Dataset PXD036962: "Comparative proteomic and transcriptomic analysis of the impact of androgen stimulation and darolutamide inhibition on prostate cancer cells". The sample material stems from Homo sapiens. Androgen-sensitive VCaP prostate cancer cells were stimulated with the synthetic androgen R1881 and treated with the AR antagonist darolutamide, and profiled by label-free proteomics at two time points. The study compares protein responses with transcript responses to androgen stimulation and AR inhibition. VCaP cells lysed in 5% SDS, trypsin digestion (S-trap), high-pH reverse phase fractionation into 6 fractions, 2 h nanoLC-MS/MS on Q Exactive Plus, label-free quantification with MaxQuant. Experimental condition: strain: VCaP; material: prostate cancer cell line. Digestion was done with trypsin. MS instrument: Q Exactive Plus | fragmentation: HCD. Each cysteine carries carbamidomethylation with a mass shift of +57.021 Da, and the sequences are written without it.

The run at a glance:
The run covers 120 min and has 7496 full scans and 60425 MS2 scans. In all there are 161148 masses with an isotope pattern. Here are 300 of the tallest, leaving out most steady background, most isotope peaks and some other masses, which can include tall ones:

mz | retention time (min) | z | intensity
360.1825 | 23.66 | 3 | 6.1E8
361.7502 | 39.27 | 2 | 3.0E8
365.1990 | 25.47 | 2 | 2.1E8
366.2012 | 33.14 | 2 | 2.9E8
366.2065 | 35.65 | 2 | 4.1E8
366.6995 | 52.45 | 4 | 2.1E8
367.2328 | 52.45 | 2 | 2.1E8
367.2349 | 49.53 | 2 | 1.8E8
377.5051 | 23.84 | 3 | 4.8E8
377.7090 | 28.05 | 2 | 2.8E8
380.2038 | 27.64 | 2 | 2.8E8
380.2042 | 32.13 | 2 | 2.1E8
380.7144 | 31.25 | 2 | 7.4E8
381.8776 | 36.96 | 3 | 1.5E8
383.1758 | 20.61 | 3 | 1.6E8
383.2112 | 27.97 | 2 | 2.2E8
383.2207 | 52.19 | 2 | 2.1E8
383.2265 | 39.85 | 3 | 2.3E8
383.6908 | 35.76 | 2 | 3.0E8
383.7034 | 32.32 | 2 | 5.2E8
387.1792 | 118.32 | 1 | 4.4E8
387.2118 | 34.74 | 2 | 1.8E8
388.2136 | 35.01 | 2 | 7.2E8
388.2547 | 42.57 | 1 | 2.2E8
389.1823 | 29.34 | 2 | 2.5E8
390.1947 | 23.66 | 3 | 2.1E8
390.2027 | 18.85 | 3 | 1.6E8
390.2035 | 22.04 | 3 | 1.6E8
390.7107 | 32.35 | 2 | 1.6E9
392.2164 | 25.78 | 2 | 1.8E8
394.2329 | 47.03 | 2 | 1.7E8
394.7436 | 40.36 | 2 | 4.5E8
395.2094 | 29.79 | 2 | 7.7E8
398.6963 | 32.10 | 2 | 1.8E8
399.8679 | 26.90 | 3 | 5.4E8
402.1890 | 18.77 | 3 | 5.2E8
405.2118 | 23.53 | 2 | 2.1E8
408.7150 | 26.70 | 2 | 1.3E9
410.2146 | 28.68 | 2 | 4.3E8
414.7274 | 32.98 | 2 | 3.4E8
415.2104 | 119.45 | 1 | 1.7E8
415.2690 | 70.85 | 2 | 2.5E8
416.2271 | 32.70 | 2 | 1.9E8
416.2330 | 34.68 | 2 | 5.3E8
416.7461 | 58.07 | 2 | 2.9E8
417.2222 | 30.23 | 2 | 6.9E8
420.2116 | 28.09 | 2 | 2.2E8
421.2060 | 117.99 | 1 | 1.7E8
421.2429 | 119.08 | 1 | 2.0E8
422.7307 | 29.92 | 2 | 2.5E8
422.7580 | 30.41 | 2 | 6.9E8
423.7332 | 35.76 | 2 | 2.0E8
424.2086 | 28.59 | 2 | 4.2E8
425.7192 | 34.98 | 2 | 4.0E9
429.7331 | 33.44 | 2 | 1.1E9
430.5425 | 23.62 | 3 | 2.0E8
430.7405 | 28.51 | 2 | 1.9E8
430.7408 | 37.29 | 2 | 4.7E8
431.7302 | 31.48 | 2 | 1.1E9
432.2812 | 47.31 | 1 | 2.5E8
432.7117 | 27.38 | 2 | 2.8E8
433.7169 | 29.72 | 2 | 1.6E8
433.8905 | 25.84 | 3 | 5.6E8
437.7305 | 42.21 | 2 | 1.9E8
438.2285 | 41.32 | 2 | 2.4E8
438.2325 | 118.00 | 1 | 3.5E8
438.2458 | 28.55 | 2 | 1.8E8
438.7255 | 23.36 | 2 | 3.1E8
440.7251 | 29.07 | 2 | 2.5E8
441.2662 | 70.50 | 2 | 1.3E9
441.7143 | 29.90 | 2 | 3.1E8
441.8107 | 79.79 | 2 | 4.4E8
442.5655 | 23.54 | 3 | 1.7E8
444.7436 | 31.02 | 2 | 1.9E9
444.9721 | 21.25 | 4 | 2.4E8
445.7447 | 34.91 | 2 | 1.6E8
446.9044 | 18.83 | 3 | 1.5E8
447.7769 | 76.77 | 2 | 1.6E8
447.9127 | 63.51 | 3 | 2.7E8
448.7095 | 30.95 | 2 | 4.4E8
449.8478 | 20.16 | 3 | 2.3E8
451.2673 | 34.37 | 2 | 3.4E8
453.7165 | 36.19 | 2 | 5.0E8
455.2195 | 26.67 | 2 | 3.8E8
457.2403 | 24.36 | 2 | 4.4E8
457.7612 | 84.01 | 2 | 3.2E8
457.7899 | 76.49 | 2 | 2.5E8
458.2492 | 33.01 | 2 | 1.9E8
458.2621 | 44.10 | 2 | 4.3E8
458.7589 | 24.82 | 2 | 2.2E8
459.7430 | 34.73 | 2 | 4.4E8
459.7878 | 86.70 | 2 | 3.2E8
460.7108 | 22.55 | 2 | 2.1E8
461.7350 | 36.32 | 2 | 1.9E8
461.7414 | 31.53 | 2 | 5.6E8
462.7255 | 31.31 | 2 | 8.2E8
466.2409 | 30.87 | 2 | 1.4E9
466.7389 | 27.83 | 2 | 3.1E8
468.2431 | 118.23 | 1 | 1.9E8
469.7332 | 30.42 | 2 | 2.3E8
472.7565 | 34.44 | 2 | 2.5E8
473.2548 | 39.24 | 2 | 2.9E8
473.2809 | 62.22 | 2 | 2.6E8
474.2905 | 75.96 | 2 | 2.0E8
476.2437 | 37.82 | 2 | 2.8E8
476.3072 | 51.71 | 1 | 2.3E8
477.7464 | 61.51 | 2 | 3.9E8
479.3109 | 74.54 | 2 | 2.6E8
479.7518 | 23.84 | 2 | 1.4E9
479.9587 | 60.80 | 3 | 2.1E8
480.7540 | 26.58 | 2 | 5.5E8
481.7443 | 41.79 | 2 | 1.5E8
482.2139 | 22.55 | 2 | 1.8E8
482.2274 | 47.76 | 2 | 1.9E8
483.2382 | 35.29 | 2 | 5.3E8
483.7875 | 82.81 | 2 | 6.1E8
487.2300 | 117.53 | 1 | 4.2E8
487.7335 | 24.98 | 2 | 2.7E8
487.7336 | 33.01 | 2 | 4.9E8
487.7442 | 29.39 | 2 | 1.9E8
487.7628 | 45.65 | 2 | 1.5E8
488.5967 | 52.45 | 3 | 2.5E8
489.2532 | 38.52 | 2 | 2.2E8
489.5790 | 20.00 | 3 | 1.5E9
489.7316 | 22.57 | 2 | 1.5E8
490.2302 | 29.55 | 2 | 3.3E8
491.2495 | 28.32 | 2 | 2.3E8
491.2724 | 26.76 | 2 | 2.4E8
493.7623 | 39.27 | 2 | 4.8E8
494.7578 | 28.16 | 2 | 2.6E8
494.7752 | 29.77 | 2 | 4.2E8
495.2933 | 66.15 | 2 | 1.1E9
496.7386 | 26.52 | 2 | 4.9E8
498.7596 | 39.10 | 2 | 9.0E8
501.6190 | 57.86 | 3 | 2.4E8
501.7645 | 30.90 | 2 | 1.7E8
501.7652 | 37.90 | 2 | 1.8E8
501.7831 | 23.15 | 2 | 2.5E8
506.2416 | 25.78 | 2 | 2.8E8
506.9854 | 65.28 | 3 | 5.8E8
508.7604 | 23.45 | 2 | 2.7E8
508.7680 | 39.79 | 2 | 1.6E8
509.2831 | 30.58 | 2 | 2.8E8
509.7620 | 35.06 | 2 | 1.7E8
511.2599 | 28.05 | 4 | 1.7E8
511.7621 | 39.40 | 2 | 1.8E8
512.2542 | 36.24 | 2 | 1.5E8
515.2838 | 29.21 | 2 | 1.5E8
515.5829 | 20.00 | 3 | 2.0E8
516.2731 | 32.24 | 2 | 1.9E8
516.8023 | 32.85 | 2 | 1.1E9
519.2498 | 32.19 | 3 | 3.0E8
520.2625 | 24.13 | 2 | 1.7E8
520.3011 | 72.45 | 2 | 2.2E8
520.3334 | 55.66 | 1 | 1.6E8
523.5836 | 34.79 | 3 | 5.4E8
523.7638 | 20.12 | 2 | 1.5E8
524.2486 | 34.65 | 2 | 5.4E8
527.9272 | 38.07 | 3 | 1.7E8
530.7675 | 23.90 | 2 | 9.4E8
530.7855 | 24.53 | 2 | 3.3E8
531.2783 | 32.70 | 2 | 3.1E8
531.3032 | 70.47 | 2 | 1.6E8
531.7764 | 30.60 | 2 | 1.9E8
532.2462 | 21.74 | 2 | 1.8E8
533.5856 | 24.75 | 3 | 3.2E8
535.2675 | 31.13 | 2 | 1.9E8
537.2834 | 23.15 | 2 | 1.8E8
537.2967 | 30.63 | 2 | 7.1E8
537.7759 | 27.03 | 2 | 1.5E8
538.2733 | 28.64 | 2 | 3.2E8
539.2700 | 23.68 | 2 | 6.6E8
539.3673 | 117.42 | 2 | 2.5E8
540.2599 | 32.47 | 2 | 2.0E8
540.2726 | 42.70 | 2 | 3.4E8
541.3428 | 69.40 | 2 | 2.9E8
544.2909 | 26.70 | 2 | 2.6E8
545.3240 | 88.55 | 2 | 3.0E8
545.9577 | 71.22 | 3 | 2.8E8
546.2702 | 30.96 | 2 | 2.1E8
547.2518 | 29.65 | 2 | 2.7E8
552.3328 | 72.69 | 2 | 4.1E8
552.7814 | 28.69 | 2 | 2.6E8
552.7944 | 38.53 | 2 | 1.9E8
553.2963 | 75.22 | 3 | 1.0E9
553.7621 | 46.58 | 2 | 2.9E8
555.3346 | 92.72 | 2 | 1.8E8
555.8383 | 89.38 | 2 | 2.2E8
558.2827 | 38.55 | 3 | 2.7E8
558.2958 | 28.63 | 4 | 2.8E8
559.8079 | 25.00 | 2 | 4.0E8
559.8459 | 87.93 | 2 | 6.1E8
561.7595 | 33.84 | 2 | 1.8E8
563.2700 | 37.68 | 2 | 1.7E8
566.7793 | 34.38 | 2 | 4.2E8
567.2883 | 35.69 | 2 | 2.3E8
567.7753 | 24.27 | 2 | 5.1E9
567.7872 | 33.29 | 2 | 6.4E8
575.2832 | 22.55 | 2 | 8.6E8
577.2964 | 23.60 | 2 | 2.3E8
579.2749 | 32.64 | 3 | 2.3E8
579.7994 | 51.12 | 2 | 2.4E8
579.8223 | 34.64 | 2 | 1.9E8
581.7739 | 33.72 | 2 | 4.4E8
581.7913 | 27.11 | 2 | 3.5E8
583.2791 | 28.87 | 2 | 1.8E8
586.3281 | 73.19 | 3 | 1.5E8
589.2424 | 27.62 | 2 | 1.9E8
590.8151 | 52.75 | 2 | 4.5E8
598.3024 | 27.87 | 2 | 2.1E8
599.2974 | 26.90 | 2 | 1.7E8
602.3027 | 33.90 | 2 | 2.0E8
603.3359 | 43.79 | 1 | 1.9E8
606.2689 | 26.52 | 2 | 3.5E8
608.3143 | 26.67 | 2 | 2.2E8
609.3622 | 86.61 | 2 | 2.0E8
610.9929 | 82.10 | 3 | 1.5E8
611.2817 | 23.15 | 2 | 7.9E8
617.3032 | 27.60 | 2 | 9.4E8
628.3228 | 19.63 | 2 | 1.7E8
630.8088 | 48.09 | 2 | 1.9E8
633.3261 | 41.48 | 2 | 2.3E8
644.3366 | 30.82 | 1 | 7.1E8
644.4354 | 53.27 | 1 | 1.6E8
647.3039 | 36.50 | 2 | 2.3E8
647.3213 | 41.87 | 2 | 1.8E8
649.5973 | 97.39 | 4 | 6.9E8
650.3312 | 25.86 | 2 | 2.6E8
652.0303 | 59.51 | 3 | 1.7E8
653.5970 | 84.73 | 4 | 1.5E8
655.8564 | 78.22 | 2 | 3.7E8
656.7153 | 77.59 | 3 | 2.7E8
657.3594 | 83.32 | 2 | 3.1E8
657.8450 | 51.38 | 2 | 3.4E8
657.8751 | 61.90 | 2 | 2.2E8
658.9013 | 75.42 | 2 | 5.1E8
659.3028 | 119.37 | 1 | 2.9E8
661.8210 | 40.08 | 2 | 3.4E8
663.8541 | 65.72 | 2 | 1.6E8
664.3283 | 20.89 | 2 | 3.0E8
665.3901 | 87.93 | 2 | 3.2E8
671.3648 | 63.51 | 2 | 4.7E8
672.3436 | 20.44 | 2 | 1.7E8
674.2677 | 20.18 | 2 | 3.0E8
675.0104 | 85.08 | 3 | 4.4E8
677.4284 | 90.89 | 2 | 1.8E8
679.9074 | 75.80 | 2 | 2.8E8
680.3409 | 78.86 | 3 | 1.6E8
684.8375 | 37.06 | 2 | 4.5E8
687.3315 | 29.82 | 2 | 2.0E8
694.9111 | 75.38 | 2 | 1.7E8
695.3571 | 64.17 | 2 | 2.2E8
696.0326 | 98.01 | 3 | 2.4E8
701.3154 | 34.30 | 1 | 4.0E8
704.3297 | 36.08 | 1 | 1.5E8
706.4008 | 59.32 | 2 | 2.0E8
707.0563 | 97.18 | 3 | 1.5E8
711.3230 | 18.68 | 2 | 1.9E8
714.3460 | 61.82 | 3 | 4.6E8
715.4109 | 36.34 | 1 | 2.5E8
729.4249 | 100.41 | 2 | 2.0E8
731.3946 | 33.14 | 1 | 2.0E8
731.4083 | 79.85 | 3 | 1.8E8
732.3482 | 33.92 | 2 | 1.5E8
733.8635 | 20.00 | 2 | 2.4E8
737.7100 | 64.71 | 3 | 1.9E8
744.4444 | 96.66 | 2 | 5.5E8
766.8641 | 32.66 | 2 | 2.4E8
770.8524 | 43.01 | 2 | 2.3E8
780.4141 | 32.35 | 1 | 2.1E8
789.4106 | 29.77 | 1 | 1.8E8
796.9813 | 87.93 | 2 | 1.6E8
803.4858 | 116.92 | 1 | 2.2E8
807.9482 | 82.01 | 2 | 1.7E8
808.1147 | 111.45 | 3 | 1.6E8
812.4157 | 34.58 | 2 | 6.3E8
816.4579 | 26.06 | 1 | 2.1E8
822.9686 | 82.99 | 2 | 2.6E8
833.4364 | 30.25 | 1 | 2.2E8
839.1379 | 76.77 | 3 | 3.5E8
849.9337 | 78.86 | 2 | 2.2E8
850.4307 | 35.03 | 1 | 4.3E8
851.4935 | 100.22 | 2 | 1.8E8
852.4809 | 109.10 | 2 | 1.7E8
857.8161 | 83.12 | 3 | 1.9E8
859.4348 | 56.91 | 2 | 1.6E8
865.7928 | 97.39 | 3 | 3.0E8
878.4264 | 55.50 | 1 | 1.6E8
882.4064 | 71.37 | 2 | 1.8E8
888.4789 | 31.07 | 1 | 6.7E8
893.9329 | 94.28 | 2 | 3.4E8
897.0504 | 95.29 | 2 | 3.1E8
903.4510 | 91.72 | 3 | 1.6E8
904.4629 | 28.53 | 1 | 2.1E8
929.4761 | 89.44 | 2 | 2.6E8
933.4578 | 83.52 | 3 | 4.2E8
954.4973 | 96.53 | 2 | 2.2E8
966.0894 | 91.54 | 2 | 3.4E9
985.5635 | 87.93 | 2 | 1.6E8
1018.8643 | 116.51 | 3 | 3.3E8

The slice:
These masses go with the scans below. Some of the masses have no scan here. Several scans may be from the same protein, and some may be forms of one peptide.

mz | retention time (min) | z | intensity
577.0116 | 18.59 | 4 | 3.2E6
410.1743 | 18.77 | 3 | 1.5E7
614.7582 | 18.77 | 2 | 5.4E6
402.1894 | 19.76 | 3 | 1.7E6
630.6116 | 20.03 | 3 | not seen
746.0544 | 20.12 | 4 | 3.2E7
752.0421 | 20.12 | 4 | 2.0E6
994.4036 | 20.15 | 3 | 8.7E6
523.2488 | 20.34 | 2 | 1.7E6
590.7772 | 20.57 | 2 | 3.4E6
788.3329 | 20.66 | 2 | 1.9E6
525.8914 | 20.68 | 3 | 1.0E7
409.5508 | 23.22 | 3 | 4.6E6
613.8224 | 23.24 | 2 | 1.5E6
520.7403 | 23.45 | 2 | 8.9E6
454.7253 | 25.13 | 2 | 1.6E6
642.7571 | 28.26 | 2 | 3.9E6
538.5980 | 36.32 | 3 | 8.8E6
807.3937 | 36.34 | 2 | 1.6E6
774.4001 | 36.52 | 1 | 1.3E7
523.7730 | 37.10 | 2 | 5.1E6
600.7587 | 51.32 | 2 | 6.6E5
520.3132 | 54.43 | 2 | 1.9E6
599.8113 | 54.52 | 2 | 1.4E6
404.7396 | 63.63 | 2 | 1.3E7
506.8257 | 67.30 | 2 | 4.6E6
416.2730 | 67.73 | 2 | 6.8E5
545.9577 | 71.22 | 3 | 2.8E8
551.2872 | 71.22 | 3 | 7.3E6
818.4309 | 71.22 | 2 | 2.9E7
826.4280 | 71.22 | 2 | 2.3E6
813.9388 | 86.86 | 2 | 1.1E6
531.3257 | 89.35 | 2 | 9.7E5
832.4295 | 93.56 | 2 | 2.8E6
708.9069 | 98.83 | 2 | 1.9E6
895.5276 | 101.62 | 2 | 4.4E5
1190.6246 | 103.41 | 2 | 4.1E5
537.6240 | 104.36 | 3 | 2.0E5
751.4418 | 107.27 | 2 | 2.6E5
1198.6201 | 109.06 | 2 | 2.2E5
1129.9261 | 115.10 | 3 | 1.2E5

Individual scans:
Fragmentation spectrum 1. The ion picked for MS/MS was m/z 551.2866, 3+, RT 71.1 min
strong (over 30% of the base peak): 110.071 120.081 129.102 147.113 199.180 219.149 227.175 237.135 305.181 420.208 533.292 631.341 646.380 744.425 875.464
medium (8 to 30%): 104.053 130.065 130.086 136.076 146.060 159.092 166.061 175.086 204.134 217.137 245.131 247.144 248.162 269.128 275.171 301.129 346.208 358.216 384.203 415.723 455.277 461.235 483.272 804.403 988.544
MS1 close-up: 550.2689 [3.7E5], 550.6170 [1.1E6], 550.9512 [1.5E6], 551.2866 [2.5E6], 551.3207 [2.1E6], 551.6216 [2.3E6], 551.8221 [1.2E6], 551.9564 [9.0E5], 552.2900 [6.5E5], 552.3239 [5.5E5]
Assignments: 147.11 = y1, 248.16 = y2, 305.18 = y3, 420.21 = y4, 533.29 = y5, 646.38 = y6, 247.14 = b2, 346.21 = b3, 483.27 = b4, 804.40 = b7, 129.10 = y1-H2O, 130.09 = y1-NH3, 415.72 = y7-H2O²⁺, 219.15 = a2, 455.28 = a4, 199.18 = internal LL-CO, 227.18 = internal LL, 237.14 = internal VH, 301.13 = internal HY, 384.20 = internal FVH, 110.07 = H immonium, 120.08 = F immonium, 136.08 = Y immonium, 159.09 = W immonium
Rank 1: VFVHYTGW[Oxidation]LLDGTK (0.90)
Source protein: Peptidyl-prolyl cis-trans isomerase FKBP4 (FKBP4, Q02790)

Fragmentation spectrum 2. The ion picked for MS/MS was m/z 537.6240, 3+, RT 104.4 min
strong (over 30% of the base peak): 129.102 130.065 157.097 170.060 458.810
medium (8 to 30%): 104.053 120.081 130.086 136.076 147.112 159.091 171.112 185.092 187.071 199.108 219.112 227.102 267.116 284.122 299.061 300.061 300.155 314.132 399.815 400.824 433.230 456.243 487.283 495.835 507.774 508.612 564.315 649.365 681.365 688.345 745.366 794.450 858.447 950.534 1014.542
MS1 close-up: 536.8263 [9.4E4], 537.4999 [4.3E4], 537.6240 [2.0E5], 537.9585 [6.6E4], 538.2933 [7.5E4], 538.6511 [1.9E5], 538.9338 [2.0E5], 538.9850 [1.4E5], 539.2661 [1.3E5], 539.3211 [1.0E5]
Assignments: 147.11 = y1, 688.35 = y6, 745.37 = y7, 858.45 = y8, 1014.54 = y10, 507.77 = y10²⁺, 564.32 = y11²⁺, 649.37 = y13²⁺, 508.61 = y15³⁺, 185.09 = b2, 314.13 = b3, 129.10 = y1-H2O, 130.09 = y1-NH3, 681.37 = y7-CH4SO, 794.45 = y8-CH4SO, 157.10 = a2, 284.12 = internal PEG, 300.16 = internal EGL, 104.05 = M immonium
Rank 1: SPEGLLGVLGHM[Oxidation]LSGK (0.99)
Source protein: Mediator of RNA polymerase II transcription subunit 24 (MED24, O75448)

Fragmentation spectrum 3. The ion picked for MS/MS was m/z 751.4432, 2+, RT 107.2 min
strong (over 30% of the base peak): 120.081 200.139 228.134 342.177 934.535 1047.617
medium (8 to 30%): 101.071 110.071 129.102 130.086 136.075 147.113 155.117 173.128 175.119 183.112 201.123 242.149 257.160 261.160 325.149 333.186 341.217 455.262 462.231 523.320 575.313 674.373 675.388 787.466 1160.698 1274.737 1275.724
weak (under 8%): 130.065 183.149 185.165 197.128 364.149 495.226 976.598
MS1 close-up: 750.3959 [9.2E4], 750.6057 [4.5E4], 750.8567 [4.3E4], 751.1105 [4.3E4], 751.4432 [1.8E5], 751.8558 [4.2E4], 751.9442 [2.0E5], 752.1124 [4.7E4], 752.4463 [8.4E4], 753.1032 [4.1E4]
Assignments: 175.12 = y1, 333.19 = y3, 462.23 = y4, 575.31 = y5, 674.37 = y6, 787.47 = y7, 934.54 = y8, 1047.62 = y9, 1160.70 = y10, 1274.74 = y11, 228.13 = b2, 342.18 = b3, 455.26 = b4, 325.15 = b3-NH3, 200.14 = a2, 261.16 = internal IF, 341.22 = internal LNL, 120.08 = F immonium
Rank 1: NLNLIFIVLETGR (0.99)
Source protein: SOSS complex subunit B1 (NABP2, Q9BQ15)

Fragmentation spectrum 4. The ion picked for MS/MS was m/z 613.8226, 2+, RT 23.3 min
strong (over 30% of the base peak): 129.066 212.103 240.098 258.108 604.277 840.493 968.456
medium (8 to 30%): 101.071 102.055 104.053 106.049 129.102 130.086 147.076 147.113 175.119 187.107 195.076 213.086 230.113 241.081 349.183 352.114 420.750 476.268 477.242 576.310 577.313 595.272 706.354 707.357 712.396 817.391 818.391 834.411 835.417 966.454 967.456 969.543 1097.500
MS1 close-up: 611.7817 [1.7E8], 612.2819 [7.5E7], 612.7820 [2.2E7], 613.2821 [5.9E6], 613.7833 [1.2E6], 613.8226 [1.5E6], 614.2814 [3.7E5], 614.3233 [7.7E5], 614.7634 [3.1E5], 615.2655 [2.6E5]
Assignments: 147.11 = y1, 840.49 = y7, 420.75 = y7²⁺, 969.54 = y8, 258.11 = b2, 967.46 = b8, 129.10 = y1-H2O, 130.09 = y1-NH3, 476.27 = y8-H2O²⁺, 240.10 = b2-H2O, 241.08 = b2-NH3, 102.06 = a1, 230.11 = a2, 101.07 = Q immonium
Rank 1: EQEPTERPLK (0.90)
Source protein: Death-inducer obliterator 1 (DIDO1, Q9BTC0)

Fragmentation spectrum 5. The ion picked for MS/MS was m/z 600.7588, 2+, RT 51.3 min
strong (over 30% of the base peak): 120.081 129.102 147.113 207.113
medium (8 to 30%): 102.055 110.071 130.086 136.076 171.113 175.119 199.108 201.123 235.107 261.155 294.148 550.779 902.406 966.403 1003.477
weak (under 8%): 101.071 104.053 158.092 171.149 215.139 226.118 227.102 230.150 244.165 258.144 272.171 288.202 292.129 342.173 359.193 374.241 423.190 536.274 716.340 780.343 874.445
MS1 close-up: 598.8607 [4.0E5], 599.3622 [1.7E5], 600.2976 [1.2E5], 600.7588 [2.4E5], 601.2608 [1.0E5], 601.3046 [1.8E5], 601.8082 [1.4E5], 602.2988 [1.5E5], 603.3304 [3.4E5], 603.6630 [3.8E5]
Assignments: 147.11 = y1, 294.15 = y2, 423.19 = y3, 536.27 = y4, 780.34 = y6, 966.40 = y8, 235.11 = b2, 292.13 = b3, 129.10 = y1-H2O, 130.09 = y1-NH3, 230.15 = y2-CH4SO, 359.19 = y3-CH4SO, 716.34 = y6-CH4SO, 902.41 = y8-CH4SO, 207.11 = a2, 102.06 = E immonium, 104.05 = M immonium, 120.08 = F immonium
Rank 1: SFGEDEIEM[Oxidation]K (0.99)
Source protein: Rhophilin-2 (RHPN2, Q8IUC4) (or a close relative)

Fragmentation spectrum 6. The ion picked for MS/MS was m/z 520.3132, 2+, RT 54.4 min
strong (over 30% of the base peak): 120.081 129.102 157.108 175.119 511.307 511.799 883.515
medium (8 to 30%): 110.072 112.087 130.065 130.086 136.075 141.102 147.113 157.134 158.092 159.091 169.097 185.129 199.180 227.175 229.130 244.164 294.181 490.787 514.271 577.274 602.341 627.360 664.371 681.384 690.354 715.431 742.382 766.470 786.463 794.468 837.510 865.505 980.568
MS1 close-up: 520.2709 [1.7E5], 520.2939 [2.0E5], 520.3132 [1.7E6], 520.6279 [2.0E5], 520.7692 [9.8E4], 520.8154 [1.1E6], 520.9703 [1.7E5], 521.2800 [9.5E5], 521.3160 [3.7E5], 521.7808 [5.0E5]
Assignments: 175.12 = y1, 602.34 = y5, 715.43 = y6, 786.46 = y7, 883.52 = y8, 681.38 = b6, 794.47 = b7, 865.51 = b8, 157.11 = y1-H2O, 158.09 = y1-NH3, 229.13 = y2-NH3, 766.47 = a7, 837.51 = a8, 511.31 = precursor-H2O²⁺, 511.80 = precursor-NH3²⁺, 141.10 = internal PA-CO, 157.13 = internal AL-CO, 169.10 = internal PA, 185.13 = internal AL, 112.09 = R-NH3 immonium, 159.09 = W immonium
Rank 1: RPALGWLAR (0.99)
Source protein: Zinc finger protein-like 1 (ZFPL1, O95159)

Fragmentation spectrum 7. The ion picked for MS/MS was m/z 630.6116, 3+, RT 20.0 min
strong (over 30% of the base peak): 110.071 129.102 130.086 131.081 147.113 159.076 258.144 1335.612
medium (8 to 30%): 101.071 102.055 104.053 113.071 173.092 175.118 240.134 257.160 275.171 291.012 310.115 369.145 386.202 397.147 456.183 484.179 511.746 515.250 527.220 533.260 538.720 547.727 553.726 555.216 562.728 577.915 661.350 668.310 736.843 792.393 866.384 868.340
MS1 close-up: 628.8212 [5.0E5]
Assignments: 147.11 = y1, 275.17 = y2, 533.26 = y4, 661.35 = y5, 792.39 = y6, 511.75 = y8²⁺, 1335.61 = y11, 668.31 = y11²⁺, 736.84 = y12²⁺, 866.38 = y15²⁺, 159.08 = b2, 555.22 = b6, 868.34 = b9, 129.10 = y1-H2O, 130.09 = y1-NH3, 257.16 = y2-H2O, 258.14 = y2-NH3, 386.20 = y3-H2O, 515.25 = y4-H2O, 131.08 = a2, 527.22 = a6, 310.12 = internal GDH, 397.15 = internal SGDH, 101.07 = Q immonium, 102.06 = E immonium, 104.05 = M immonium, 110.07 = H immonium
Rank 1: ASSGDHPTDTEMKEEQK (0.99)
Source protein: Peptidyl-prolyl cis-trans isomerase FKBP4 (FKBP4, Q02790)

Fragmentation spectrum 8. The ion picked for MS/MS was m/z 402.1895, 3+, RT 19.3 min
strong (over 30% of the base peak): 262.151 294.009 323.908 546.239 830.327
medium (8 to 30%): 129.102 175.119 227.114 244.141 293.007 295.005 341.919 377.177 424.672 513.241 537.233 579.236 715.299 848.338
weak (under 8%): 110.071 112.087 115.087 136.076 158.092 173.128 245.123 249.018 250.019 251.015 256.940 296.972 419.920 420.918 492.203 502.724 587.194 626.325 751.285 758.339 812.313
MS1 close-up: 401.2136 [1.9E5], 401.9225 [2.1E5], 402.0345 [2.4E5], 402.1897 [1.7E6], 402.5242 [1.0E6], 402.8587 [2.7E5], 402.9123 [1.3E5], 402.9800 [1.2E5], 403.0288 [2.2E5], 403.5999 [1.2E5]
Assignments: 175.12 = y1, 262.15 = y2, 377.18 = y3, 492.20 = y4, 579.24 = y5, 751.29 = y7, 848.34 = y8, 424.67 = y8²⁺, 502.72 = y9²⁺, 546.24 = y10²⁺, 626.33 = b6, 158.09 = y1-NH3, 244.14 = y2-H2O, 245.12 = y2-NH3, 830.33 = y8-H2O, 537.23 = y10-H2O²⁺, 173.13 = a2, 587.19 = internal PGDSDD, 112.09 = R-NH3 immonium
Rank 1: ISRPGDSDDSR (0.99)
Source protein: Heterogeneous nuclear ribonucleoprotein L (HNRNPL, P14866)

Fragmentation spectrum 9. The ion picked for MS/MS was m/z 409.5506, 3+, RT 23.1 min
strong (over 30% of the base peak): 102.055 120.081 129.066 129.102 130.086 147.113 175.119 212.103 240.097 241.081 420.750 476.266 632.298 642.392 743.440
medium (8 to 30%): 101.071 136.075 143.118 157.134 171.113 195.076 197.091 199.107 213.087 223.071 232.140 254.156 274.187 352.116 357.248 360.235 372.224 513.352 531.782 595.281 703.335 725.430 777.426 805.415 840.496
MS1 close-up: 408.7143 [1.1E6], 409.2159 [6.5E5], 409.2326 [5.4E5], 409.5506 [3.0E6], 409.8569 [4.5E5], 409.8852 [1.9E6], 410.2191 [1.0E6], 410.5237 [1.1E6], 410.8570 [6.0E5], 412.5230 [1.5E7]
Same neutral mass as scan 4, at another charge and at about the same time. Shared peaks include scan 4's y1, y7 and y7²⁺.
Assignments: 147.11 = y1, 357.25 = y3, 513.35 = y4, 642.39 = y5, 743.44 = y6, 372.22 = y6²⁺, 840.50 = y7, 420.75 = y7²⁺, 129.10 = y1-H2O, 130.09 = y1-NH3, 725.43 = y6-H2O, 476.27 = y8-H2O²⁺, 240.10 = b2-H2O, 241.08 = b2-NH3, 102.06 = a1, 171.11 = internal PT-CO, 199.11 = internal PT, 101.07 = Q immonium
Rank 1: EQEPTERPLK (0.99)
Source protein: Death-inducer obliterator 1 (DIDO1, Q9BTC0)

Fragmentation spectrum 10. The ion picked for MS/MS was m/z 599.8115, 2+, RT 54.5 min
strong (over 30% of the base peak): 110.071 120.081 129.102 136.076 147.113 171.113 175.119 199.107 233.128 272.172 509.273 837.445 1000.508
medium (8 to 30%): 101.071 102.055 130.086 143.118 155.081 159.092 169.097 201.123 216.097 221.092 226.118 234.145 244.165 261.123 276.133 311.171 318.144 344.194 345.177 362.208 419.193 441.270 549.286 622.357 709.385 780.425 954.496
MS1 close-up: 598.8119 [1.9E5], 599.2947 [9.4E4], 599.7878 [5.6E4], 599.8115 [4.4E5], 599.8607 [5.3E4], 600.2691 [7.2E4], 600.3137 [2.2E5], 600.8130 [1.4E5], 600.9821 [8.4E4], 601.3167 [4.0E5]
Assignments: 147.11 = y1, 234.15 = y2, 362.21 = y3, 509.27 = y4, 622.36 = y5, 709.39 = y6, 780.43 = y7, 837.45 = y8, 1000.51 = y9, 549.29 = y10²⁺, 199.11 = b2, 419.19 = b4, 129.10 = y1-H2O, 130.09 = y1-NH3, 344.19 = y3-H2O, 345.18 = y3-NH3, 171.11 = a2, 201.12 = internal SI, 216.10 = internal QS, 221.09 = internal YG, 233.13 = internal PY-CO, 261.12 = internal PY, 276.13 = internal FQ, 318.14 = internal PYG, 101.07 = Q immonium, 120.08 = F immonium, 136.08 = Y immonium
Rank 1: TPYGASIFQSK (0.99)
Source protein: Transducin-like enhancer protein 3 (TLE3, Q04726) (or a close relative)

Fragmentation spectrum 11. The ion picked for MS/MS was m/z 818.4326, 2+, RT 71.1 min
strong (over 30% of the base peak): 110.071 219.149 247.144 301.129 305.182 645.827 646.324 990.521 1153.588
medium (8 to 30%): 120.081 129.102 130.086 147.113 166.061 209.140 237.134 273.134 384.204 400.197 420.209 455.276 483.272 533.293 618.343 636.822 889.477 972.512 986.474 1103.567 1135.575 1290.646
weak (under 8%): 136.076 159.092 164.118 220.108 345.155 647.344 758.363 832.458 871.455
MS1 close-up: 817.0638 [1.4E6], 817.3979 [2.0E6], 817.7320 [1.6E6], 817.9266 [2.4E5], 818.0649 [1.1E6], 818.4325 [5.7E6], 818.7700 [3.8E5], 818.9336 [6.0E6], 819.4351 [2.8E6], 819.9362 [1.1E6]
Against scan 1, the neutral mass is about 15.99 Da lighter. Recurring here: that scan's b2, b4, y1, y3, y4 and y5.
Assignments: 147.11 = y1, 305.18 = y3, 420.21 = y4, 533.29 = y5, 832.46 = y7, 889.48 = y8, 990.52 = y9, 1153.59 = y10, 1290.65 = y11, 645.83 = y11²⁺, 247.14 = b2, 483.27 = b4, 1103.57 = b9, 129.10 = y1-H2O, 130.09 = y1-NH3, 972.51 = y9-H2O, 1135.58 = y10-H2O, 636.82 = y11-H2O²⁺, 219.15 = a2, 455.28 = a4, 209.14 = internal VH-CO, 237.13 = internal VH, 273.13 = internal HY-CO, 301.13 = internal HY, 345.16 = internal TGW, 384.20 = internal FVH, 400.20 = internal VHY, 110.07 = H immonium, 120.08 = F immonium, 136.08 = Y immonium, 159.09 = W immonium, 646.32 = y11²⁺ 13C
Rank 1: VFVHYTGWLLDGTK (0.99)
Source protein: Peptidyl-prolyl cis-trans isomerase FKBP4 (FKBP4, Q02790)

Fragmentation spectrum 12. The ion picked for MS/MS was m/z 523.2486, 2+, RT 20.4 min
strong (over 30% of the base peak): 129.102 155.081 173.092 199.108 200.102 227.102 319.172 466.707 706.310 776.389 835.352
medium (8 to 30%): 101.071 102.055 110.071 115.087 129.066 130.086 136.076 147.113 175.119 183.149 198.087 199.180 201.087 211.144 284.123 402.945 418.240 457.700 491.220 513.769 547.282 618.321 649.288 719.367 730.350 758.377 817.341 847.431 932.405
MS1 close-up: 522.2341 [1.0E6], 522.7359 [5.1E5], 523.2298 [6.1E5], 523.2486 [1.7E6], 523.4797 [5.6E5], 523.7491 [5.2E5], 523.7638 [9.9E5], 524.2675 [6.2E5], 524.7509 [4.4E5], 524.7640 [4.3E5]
Assignments: 175.12 = y1, 319.17 = y3, 491.22 = y5, 649.29 = y7, 706.31 = y8, 835.35 = y9, 932.41 = y10, 466.71 = y10²⁺, 211.14 = b2, 817.34 = y9-H2O, 457.70 = y10-H2O²⁺, 183.15 = a2, 199.11 = internal PE-CO, 227.10 = internal PE, 284.12 = internal PEG, 102.06 = E immonium
Rank 1: IPEGGTGDSGR (0.99)
Source protein: Kinesin-like protein KIF16B (KIF16B, Q96L93)
Probable second peptide in the scan: AGAAGTAEATAR [z=2] - 129.07 = b2, 200.10 = b3, 418.24 = y4, 547.28 = y5, 618.32 = y6, 719.37 = y7, 776.39 = y8, 847.43 = y9

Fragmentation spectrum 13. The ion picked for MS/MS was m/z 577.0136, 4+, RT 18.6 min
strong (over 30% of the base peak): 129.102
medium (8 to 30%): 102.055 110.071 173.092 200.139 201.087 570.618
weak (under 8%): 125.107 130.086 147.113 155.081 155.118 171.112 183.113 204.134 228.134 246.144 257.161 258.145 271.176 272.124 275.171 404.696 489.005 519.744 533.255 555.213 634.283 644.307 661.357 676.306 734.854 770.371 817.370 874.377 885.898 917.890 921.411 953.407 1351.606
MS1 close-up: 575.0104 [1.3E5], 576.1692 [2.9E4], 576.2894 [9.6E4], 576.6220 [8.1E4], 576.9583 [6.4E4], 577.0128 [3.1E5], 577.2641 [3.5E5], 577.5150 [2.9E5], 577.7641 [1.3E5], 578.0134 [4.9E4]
Against scan 7, this peptide measures about 415.21 Da heavier. Recurring here: scan 7's y1, y2, y4 and y5.
Assignments: 147.11 = y1, 275.17 = y2, 533.26 = y4, 661.36 = y5, 404.70 = y6²⁺, 519.74 = y8²⁺, 1351.61 = y11, 676.31 = y11²⁺, 874.38 = y15²⁺, 917.89 = y16²⁺, 953.41 = y17²⁺, 200.14 = b2, 271.18 = b3, 817.37 = b9, 634.28 = b13²⁺, 129.10 = y1-H2O, 130.09 = y1-NH3, 257.16 = y2-H2O, 258.15 = y2-NH3, 644.31 = y11-CH4SO²⁺, 885.90 = y16-CH4SO²⁺, 921.41 = y17-CH4SO²⁺, 183.11 = b2-NH3, 272.12 = internal AEA, 102.06 = E immonium, 110.07 = H immonium
Rank 1: AKAEASSGDHPTDTEM[Oxidation]KEEQK (0.99)
Source protein: Peptidyl-prolyl cis-trans isomerase FKBP4 (FKBP4, Q02790)

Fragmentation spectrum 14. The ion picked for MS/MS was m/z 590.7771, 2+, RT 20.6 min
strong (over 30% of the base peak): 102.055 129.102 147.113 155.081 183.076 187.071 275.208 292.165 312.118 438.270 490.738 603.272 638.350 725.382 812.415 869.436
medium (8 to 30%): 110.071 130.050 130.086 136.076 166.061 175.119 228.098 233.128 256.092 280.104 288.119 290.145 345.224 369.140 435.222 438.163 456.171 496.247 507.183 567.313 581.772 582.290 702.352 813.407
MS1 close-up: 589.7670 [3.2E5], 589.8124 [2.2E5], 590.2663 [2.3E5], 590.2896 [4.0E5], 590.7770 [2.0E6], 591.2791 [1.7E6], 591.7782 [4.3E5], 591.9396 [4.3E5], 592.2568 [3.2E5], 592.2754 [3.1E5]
Assignments: 147.11 = y1, 275.21 = y2, 438.27 = y3, 567.31 = y4, 638.35 = y5, 725.38 = y6, 812.42 = y7, 869.44 = y8, 435.22 = y8²⁺, 490.74 = y9²⁺, 312.12 = b3, 369.14 = b4, 456.17 = b5, 129.10 = y1-H2O, 130.09 = y1-NH3, 183.08 = b2-H2O, 438.16 = b5-H2O, 102.06 = a1, 581.77 = precursor-H2O²⁺, 256.09 = internal E[Dehydrated]GS, 288.12 = internal SAE, 292.17 = internal YK, 136.08 = Y immonium
Rank 1: EAE[Dehydrated]GSSAEYKK (0.85)
Source protein: Nuclear autoantigenic sperm protein (NASP, P49321)

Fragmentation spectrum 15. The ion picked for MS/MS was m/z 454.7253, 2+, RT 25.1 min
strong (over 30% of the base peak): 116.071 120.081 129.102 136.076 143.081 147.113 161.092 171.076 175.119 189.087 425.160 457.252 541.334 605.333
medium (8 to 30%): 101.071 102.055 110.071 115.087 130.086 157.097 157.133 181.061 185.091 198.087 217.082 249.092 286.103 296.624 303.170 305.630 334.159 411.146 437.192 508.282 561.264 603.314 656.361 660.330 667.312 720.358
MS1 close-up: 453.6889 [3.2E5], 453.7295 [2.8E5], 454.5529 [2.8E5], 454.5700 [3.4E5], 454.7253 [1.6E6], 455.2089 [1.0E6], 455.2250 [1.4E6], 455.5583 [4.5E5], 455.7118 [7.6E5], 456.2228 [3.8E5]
Assignments: 147.11 = y1, 508.28 = y4, 605.33 = y5, 303.17 = y5²⁺, 720.36 = y6, 189.09 = b2, 129.10 = y1-H2O, 130.09 = y1-NH3, 541.33 = y5-CH4SO, 656.36 = y6-CH4SO, 171.08 = b2-H2O, 286.10 = b3-H2O, 161.09 = a2
Rank 1: STDPTM[Oxidation]IK (0.99)
Source protein: AP-3 complex subunit beta-1 (AP3B1, O00203)

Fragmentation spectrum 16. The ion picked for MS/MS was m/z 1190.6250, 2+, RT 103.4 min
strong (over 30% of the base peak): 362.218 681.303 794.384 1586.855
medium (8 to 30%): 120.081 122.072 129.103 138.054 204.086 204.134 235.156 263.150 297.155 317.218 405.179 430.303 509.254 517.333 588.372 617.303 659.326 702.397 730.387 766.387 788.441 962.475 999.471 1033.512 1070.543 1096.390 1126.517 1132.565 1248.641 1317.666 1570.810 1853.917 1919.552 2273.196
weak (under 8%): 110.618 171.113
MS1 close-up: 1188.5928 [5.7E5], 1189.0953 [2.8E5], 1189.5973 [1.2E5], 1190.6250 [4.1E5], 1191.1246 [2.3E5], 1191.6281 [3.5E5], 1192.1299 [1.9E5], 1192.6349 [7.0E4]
Assignments: 204.13 = y2, 317.22 = y3, 430.30 = y4, 517.33 = y5, 588.37 = y6, 788.44 = y8, 1248.64 = y12, 1586.86 = y16, 509.25 = b4, 681.30 = b6, 794.38 = b7, 962.48 = b9, 1033.51 = b10, 1132.57 = b11, 1317.67 = b13, 659.33 = b13²⁺, 129.10 = y1-H2O, 766.39 = a7, 171.11 = internal AV, 405.18 = internal FQE, 120.08 = F immonium
Rank 1: [Formyl]-HLVMGDIPAAVNAFQEAASLLGK (0.60)
Source protein: Nuclear autoantigenic sperm protein (NASP, P49321), if the peptide is right

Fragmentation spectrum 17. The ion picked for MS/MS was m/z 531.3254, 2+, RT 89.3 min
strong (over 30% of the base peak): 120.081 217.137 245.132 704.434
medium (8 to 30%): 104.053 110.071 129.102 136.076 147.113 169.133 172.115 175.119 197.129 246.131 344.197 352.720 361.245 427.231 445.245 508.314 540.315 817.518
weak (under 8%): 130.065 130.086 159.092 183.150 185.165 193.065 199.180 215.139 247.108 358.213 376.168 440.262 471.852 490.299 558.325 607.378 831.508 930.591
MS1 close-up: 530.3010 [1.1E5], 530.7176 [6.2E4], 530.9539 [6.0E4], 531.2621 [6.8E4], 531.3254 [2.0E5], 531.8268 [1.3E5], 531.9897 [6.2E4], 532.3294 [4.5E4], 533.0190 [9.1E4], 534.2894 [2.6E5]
Assignments: 147.11 = y1, 361.25 = y3, 508.31 = y4, 607.38 = y5, 704.43 = y6, 352.72 = y6²⁺, 817.52 = y7, 930.59 = y8, 245.13 = b2, 358.21 = b3, 129.10 = y1-H2O, 130.09 = y1-NH3, 490.30 = y4-H2O, 217.14 = a2, 169.13 = internal PV-CO, 197.13 = internal PV, 215.14 = internal TL, 344.20 = internal PVF, 445.25 = internal PVFT, 558.33 = internal PVFTL, 104.05 = M immonium, 120.08 = F immonium
Rank 1: MLLPVFTLK (0.99)
Source protein: BBSome complex member BBS2 (BBS2, Q9BXC9)

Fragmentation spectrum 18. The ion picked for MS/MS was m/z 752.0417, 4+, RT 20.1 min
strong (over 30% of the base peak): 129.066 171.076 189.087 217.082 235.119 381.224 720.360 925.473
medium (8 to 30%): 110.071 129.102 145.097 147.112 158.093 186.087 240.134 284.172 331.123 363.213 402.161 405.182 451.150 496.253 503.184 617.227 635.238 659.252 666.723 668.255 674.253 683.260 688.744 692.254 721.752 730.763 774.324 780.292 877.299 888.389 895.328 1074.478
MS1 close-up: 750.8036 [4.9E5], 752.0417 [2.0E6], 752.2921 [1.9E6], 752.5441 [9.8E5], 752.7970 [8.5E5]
Assignments: 147.11 = y1, 284.17 = y2, 381.22 = y3, 496.25 = y4, 888.39 = y7, 635.24 = y12²⁺, 692.25 = y14²⁺, 217.08 = b2, 331.12 = b3, 402.16 = b4, 129.10 = y1-H2O, 363.21 = y3-H2O, 683.26 = y14-H2O²⁺, 668.26 = b17-NH3²⁺, 189.09 = a2, 186.09 = internal GGA, 110.07 = H immonium
Rank 1: TDNAGDQHGGGGGGGGGAGAAGGGGGGENYDDPHK with an aluminium ion in place of three protons (+23.958 Da) (unlocalised) (0.40)
Source protein: Heterogeneous nuclear ribonucleoprotein L (HNRNPL, P14866), if the peptide is right

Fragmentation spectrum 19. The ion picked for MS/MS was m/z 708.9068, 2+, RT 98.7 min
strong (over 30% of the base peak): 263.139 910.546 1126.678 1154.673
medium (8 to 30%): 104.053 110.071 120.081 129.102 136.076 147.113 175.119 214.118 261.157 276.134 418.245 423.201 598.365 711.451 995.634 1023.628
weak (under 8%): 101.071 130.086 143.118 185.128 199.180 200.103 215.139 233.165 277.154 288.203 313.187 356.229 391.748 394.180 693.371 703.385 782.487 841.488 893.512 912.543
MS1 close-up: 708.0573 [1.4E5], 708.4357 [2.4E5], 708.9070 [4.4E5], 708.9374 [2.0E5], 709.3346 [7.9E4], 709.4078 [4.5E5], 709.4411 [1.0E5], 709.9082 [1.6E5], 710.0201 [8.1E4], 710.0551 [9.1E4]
Assignments: 263.14 = y2, 394.18 = y3, 598.37 = b5, 711.45 = b6, 356.23 = b6²⁺, 782.49 = b7, 391.75 = b7²⁺, 910.55 = b8, 1023.63 = b9, 1154.67 = b10, 893.51 = b8-NH3, 995.63 = a9, 1126.68 = a10, 185.13 = internal LA, 200.10 = internal AQ, 215.14 = internal TI, 313.19 = internal LAQ, 101.07 = Q immonium, 104.05 = M immonium, 120.08 = F immonium
Rank 1: RLNTILAQIMPF (0.99)
Source protein: Transducin-like enhancer protein 3 (TLE3, Q04726)

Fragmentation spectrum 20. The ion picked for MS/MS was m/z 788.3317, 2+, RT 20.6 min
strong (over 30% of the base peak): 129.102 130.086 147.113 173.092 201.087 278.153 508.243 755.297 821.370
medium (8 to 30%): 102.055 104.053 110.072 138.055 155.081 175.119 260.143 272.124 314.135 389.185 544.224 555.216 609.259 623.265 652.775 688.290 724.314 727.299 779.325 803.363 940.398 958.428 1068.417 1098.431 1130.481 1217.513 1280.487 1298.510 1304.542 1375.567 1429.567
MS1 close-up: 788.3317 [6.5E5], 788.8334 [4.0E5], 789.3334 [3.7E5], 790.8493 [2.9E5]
Assignments: 147.11 = y1, 278.15 = y2, 508.24 = y4, 623.27 = y5, 724.31 = y6, 821.37 = y7, 958.43 = y8, 1130.48 = y10, 1217.51 = y11, 609.26 = y11²⁺, 1304.54 = y12, 652.78 = y12²⁺, 1375.57 = y13, 688.29 = y13²⁺, 201.09 = b2, 272.12 = b3, 755.30 = b8, 1068.42 = b11, 1298.51 = b13, 1429.57 = b14, 129.10 = y1-H2O, 130.09 = y1-NH3, 260.14 = y2-H2O, 389.19 = y3-H2O, 803.36 = y7-H2O, 1280.49 = b13-H2O, 173.09 = a2, 727.30 = a8, 779.33 = precursor-H2O²⁺, 314.14 = internal PTD, 544.22 = internal PTDTE, 102.06 = E immonium, 104.05 = M immonium, 110.07 = H immonium
Rank 1: AEASSGDHPTDTEMK (0.99)
Source protein: Peptidyl-prolyl cis-trans isomerase FKBP4 (FKBP4, Q02790)

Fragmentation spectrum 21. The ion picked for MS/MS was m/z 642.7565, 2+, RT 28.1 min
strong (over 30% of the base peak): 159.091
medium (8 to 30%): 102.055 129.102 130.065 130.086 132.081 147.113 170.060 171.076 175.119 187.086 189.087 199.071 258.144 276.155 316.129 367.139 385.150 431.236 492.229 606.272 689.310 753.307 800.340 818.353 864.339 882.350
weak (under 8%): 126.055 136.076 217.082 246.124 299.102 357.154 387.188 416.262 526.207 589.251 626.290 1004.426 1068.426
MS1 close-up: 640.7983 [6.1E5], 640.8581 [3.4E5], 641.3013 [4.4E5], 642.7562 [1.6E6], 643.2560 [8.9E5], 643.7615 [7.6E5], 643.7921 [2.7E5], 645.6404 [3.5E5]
Assignments: 147.11 = y1, 276.16 = y2, 492.23 = y4, 606.27 = y5, 753.31 = y6, 882.35 = y7, 1068.43 = y8, 217.08 = b2, 129.10 = y1-H2O, 130.09 = y1-NH3, 258.14 = y2-H2O, 387.19 = y3-H2O, 589.25 = y5-NH3, 689.31 = y6-CH4SO, 818.35 = y7-CH4SO, 864.34 = y7-H2O, 1004.43 = y8-CH4SO, 526.21 = y8-NH3²⁺, 199.07 = b2-H2O, 385.15 = b3-H2O, 102.06 = a1, 189.09 = a2, 316.13 = internal WE, 159.09 = W immonium
Rank 1: ESWEM[Oxidation]NSEEK (0.99)
Source protein: Peptidyl-prolyl cis-trans isomerase FKBP4 (FKBP4, Q02790)

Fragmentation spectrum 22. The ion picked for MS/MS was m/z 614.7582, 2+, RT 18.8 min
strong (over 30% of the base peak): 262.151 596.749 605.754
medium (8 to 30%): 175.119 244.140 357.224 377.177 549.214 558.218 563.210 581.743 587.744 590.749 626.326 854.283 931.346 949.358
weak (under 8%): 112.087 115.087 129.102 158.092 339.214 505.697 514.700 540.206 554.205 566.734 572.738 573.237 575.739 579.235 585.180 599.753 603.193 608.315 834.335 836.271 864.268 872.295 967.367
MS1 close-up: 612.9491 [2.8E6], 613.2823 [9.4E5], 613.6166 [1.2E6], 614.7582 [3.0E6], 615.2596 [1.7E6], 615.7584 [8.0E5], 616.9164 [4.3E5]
Relative to scan 8, this peptide measures about 23.96 Da heavier. The peaks in common include scan 8's y1, y2, y3 and y5. Moved by the same mass, divided by the ion's charge: scan 8's y8 to 872.30, y9²⁺ to 514.70, y10²⁺ to 558.22.
Assignments: 175.12 = y1, 262.15 = y2, 377.18 = y3, 579.24 = y5, 872.30 = y8, 514.70 = y9²⁺, 558.22 = y10²⁺, 357.22 = b3, 967.37 = b9, 158.09 = y1-NH3, 244.14 = y2-H2O, 854.28 = y8-H2O, 505.70 = y9-H2O²⁺, 549.21 = y10-H2O²⁺, 339.21 = b3-H2O, 834.34 = b8-H2O, 949.36 = b9-H2O, 605.75 = precursor-H2O²⁺, 112.09 = R-NH3 immonium
Rank 1: ISRPGDSDDSR and an aluminium ion in place of three protons (+23.958 Da), position not fixed by the fragments (0.90)
Source protein: Heterogeneous nuclear ribonucleoprotein L (HNRNPL, P14866)

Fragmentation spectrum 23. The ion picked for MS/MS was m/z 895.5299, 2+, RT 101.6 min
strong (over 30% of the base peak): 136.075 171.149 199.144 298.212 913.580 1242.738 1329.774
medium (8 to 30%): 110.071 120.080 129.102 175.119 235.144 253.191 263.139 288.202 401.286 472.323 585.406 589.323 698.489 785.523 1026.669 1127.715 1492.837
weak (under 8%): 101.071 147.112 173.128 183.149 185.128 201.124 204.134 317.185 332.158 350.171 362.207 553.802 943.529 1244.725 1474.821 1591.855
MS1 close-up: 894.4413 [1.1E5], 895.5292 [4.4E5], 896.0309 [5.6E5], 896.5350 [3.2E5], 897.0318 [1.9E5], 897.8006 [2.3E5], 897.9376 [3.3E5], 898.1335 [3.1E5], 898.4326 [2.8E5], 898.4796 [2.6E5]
Assignments: 175.12 = y1, 288.20 = y2, 401.29 = y3, 472.32 = y4, 585.41 = y5, 698.49 = y6, 785.52 = y7, 913.58 = y8, 1026.67 = y9, 1127.72 = y10, 1242.74 = y11, 1329.77 = y12, 1492.84 = y13, 199.14 = b2, 298.21 = b3, 1474.82 = y13-H2O, 171.15 = a2, 173.13 = internal SI-CO, 185.13 = internal IA, 201.12 = internal SI, 235.14 = internal VY-CO, 263.14 = internal VY, 332.16 = internal VYS-H2O, 350.17 = internal VYS, 362.21 = internal VVY, 101.07 = Q immonium, 136.08 = Y immonium
Rank 1: VVVYSN[Deamidated]TIQSIIAIIR (0.99)
Source protein: Guanine nucleotide-binding protein G(i) subunit alpha-3 (GNAI3, P08754)

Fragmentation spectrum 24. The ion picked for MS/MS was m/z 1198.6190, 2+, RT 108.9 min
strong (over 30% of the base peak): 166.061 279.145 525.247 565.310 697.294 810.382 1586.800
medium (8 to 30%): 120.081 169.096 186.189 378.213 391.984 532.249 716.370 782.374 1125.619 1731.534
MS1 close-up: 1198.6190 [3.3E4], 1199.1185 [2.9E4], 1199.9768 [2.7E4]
Assignments: 166.06 = b1, 279.15 = b2, 378.21 = b3, 525.25 = b4, 697.29 = b6, 810.38 = b7, 169.10 = internal PA, 120.08 = F immonium
Rank 1: [Formyl]-HLVM[Oxidation]GDIPAAVNAFQEAASLLGK (0.40)
Source protein: Nuclear autoantigenic sperm protein (NASP, P49321), if the peptide is right

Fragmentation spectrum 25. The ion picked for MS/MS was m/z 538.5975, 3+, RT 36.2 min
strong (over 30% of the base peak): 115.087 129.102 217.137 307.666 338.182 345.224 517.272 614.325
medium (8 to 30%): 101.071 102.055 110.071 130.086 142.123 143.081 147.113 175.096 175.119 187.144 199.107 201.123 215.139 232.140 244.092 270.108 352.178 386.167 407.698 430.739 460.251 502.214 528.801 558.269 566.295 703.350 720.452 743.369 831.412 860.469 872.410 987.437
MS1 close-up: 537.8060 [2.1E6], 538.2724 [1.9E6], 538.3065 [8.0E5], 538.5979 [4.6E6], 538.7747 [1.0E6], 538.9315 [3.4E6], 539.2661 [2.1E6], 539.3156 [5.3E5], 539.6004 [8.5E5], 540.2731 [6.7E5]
Assignments: 175.12 = y1, 232.14 = y2, 345.22 = y3, 460.25 = y4, 517.27 = y5, 614.33 = y6, 307.67 = y6²⁺, 743.37 = y7, 872.41 = y8, 987.44 = y9, 558.27 = y10²⁺, 143.08 = b2, 386.17 = b4, 115.09 = a2, 244.09 = internal QD, 270.11 = internal PGD, 502.21 = internal KDEE, 101.07 = Q immonium, 102.06 = E immonium
Rank 1: AAQDIKDEEPGDLGR (0.99)
Source protein: Death-inducer obliterator 1 (DIDO1, Q9BTC0)

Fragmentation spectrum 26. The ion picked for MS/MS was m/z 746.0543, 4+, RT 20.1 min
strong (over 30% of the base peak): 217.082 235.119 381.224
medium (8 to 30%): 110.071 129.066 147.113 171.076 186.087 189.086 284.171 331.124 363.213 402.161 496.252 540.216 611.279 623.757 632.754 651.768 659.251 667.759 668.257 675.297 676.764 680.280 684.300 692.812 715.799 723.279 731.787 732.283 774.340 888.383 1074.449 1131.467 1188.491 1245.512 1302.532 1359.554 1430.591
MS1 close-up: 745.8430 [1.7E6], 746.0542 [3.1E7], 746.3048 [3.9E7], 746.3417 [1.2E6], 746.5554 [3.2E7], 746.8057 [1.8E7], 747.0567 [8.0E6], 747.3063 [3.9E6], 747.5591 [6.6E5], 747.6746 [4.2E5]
Assignments: 147.11 = y1, 284.17 = y2, 381.22 = y3, 496.25 = y4, 611.28 = y5, 774.34 = y6, 888.38 = y7, 1074.45 = y9, 1131.47 = y10, 1188.49 = y11, 1245.51 = y12, 1302.53 = y13, 651.77 = y13²⁺, 1359.55 = y14, 680.28 = y14²⁺, 1430.59 = y15, 715.80 = y15²⁺, 217.08 = b2, 331.12 = b3, 402.16 = b4, 676.76 = b17²⁺, 363.21 = y3-H2O, 667.76 = b17-H2O²⁺, 731.79 = b19-H2O²⁺, 732.28 = b19-NH3²⁺, 189.09 = a2, 129.07 = internal AG, 186.09 = internal NA, 235.12 = internal PH, 110.07 = H immonium, 668.26 = b17-H2O²⁺ 13C
Rank 1: TDNAGDQHGGGGGGGGGAGAAGGGGGGENYDDPHK (0.99)
Source protein: Heterogeneous nuclear ribonucleoprotein L (HNRNPL, P14866)

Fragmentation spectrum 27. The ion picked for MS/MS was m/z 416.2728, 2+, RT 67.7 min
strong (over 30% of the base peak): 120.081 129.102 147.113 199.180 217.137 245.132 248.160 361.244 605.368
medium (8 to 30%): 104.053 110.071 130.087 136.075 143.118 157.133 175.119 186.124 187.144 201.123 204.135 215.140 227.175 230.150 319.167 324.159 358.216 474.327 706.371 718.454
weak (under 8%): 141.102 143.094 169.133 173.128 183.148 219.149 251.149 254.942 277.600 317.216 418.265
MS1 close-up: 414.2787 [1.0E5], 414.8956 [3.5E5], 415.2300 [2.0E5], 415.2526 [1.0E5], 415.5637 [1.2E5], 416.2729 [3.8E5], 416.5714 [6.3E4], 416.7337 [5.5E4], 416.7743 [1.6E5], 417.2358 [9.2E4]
Assignments: 147.11 = y1, 248.16 = y2, 361.24 = y3, 474.33 = y4, 605.37 = y5, 718.45 = y6, 227.18 = b2, 358.22 = b3, 129.10 = y1-H2O, 130.09 = y1-NH3, 230.15 = y2-H2O, 199.18 = a2, 187.14 = internal LT-CO, 215.14 = internal LT, 217.14 = internal LM-CO, 245.13 = internal LM, 104.05 = M immonium
Rank 1: LLMILTK (0.99)
Source protein: GATOR1 complex protein DEPDC5 (DEPDC5, O75140)

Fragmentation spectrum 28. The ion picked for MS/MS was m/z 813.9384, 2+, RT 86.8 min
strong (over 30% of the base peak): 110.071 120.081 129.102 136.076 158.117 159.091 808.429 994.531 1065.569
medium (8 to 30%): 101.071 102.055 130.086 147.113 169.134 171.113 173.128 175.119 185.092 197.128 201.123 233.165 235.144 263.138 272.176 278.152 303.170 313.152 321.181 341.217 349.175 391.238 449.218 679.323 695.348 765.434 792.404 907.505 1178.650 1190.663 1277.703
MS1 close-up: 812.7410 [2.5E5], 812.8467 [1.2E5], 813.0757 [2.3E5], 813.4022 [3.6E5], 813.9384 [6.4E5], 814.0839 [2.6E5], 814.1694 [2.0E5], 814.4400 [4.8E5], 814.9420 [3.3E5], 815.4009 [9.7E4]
Assignments: 175.12 = y1, 695.35 = y6, 808.43 = y7, 907.51 = y8, 994.53 = y9, 1065.57 = y10, 1178.65 = y11, 263.14 = b2, 449.22 = b3, 235.14 = a2, 341.22 = internal VIQ, 101.07 = Q immonium, 136.08 = Y immonium, 159.09 = W immonium
Rank 1: VYWIASVIQTAGYR (0.99)
Source protein: Lethal(3)malignant brain tumor-like protein 2 (L3MBTL2, Q969R5)

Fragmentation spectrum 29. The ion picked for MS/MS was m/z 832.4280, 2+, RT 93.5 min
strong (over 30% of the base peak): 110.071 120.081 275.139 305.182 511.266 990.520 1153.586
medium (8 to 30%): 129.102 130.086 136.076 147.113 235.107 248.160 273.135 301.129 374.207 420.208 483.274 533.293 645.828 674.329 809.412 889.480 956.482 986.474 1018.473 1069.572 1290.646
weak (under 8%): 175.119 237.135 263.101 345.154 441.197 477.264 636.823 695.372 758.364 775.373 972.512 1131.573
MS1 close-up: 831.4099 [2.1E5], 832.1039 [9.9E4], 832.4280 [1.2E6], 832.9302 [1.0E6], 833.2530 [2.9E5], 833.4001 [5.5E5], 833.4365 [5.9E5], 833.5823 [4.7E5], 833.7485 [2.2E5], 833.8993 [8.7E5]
Compared with scan 11, this peptide measures about 27.99 Da heavier. The peaks in common include scan 11's y3, y4, y5, y8, y9, y10, y11 and y11²⁺. Moved by the same mass: that scan's b2 to 275.14, b4 to 511.27.
Assignments: 147.11 = y1, 248.16 = y2, 305.18 = y3, 420.21 = y4, 533.29 = y5, 889.48 = y8, 990.52 = y9, 1153.59 = y10, 1290.65 = y11, 645.83 = y11²⁺, 275.14 = b2, 374.21 = b3, 511.27 = b4, 674.33 = b5, 775.37 = b6, 1018.47 = b8, 129.10 = y1-H2O, 130.09 = y1-NH3, 972.51 = y9-H2O, 636.82 = y11-H2O²⁺, 483.27 = a4, 237.14 = internal VH, 273.14 = internal HY-CO, 301.13 = internal HY, 345.15 = internal TGW, 110.07 = H immonium, 120.08 = F immonium, 136.08 = Y immonium
Rank 1: [Formyl]-VFVHYTGWLLDGTK (0.85)
Source protein: Peptidyl-prolyl cis-trans isomerase FKBP4 (FKBP4, Q02790)

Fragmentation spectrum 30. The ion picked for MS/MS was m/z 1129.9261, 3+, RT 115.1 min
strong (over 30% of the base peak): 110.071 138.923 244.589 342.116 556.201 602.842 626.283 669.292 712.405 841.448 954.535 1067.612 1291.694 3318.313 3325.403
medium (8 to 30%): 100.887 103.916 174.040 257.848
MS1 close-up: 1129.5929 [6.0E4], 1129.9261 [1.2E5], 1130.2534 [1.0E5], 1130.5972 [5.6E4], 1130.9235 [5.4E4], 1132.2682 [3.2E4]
Assignments: -
Rank 1: unidentified

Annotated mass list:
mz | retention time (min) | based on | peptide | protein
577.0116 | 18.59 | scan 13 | AKAEASSGDHPTDTEM[Oxidation]KEEQK | FKBP4
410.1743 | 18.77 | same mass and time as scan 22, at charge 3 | ISRPGDSDDSR + an aluminium ion in place of three protons (+23.958 Da) (site open) | HNRNPL
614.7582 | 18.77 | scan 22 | ISRPGDSDDSR and an aluminium ion in place of three protons (+23.958 Da), position not fixed by the fragments | HNRNPL
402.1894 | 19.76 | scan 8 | ISRPGDSDDSR | HNRNPL
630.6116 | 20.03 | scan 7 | ASSGDHPTDTEMKEEQK | FKBP4
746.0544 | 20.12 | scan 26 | TDNAGDQHGGGGGGGGGAGAAGGGGGGENYDDPHK | HNRNPL
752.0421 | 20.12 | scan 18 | TDNAGDQHGGGGGGGGGAGAAGGGGGGENYDDPHK and an aluminium ion in place of three protons (+23.958 Da), position not fixed by the fragments (only a guess) | HNRNPL, if the peptide is right
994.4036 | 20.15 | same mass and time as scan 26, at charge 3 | TDNAGDQHGGGGGGGGGAGAAGGGGGGENYDDPHK | HNRNPL
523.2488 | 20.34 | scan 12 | IPEGGTGDSGR | KIF16B
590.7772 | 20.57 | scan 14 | EAE[Dehydrated]GSSAEYKK | NASP
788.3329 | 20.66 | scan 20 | AEASSGDHPTDTEMK | FKBP4
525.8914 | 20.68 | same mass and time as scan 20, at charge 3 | AEASSGDHPTDTEMK | FKBP4
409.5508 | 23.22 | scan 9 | EQEPTERPLK | DIDO1
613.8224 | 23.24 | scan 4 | EQEPTERPLK | DIDO1
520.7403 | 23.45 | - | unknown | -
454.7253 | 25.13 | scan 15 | STDPTM[Oxidation]IK | AP3B1
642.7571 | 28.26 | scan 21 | ESWEM[Oxidation]NSEEK | FKBP4
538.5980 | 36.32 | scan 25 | AAQDIKDEEPGDLGR | DIDO1
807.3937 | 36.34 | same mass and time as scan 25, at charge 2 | AAQDIKDEEPGDLGR | DIDO1
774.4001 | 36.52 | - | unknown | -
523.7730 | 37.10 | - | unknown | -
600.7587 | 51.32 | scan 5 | SFGEDEIEM[Oxidation]K | RHPN2 (or a close relative)
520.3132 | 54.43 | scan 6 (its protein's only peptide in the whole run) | RPALGWLAR | ZFPL1 (rests on one peptide)
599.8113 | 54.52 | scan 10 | TPYGASIFQSK | TLE3 (or a close relative)
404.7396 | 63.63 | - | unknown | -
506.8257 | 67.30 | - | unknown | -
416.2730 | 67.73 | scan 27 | LLMILTK | DEPDC5
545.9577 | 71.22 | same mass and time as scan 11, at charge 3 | VFVHYTGWLLDGTK | FKBP4
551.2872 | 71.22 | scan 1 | VFVHYTGW[Oxidation]LLDGTK | FKBP4
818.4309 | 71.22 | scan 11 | VFVHYTGWLLDGTK | FKBP4
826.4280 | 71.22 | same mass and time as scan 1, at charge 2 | VFVHYTGW[Oxidation]LLDGTK | FKBP4
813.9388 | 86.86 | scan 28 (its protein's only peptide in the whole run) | VYWIASVIQTAGYR | L3MBTL2 (rests on one peptide)
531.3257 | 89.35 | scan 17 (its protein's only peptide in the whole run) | MLLPVFTLK | BBS2 (rests on one peptide)
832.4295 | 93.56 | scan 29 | [Formyl]-VFVHYTGWLLDGTK | FKBP4
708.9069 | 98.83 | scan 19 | RLNTILAQIMPF | TLE3
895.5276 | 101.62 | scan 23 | VVVYSN[Deamidated]TIQSIIAIIR | GNAI3
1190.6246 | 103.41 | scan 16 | [Formyl]-HLVMGDIPAAVNAFQEAASLLGK (uncertain) | NASP, if the peptide is right
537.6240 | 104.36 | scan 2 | SPEGLLGVLGHM[Oxidation]LSGK | MED24
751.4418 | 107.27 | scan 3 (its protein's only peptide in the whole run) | NLNLIFIVLETGR | NABP2 (rests on one peptide)
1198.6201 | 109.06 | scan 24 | [Formyl]-HLVM[Oxidation]GDIPAAVNAFQEAASLLGK (only a guess) | NASP, if the peptide is right
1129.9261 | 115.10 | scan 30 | unknown | -

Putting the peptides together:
- Scans 1, 7, 11, 13, 20, 21 and 29: 5 peptides of Peptidyl-prolyl cis-trans isomerase FKBP4 (FKBP4, Q02790). These scans cover residues 53-66, 257-266 and 425-445 of its 459 residues.
- Scans 4, 9 and 25: 2 peptides of Death-inducer obliterator 1 (DIDO1, Q9BTC0). These scans cover residues 173-182 and 242-256 of its 2240 residues.
- Scans 8, 22 and 26: 2 peptides of Heterogeneous nuclear ribonucleoprotein L (HNRNPL, P14866). These scans cover residues 63-97 and 179-189 of its 589 residues. Scan 18 may belong here too.
- Scans 10 and 19: 2 peptides of Transducin-like enhancer protein 3 (TLE3, Q04726). These scans cover residues 84-95 and 729-739 of its 772 residues. 1 of the peptides could also come from a close relative.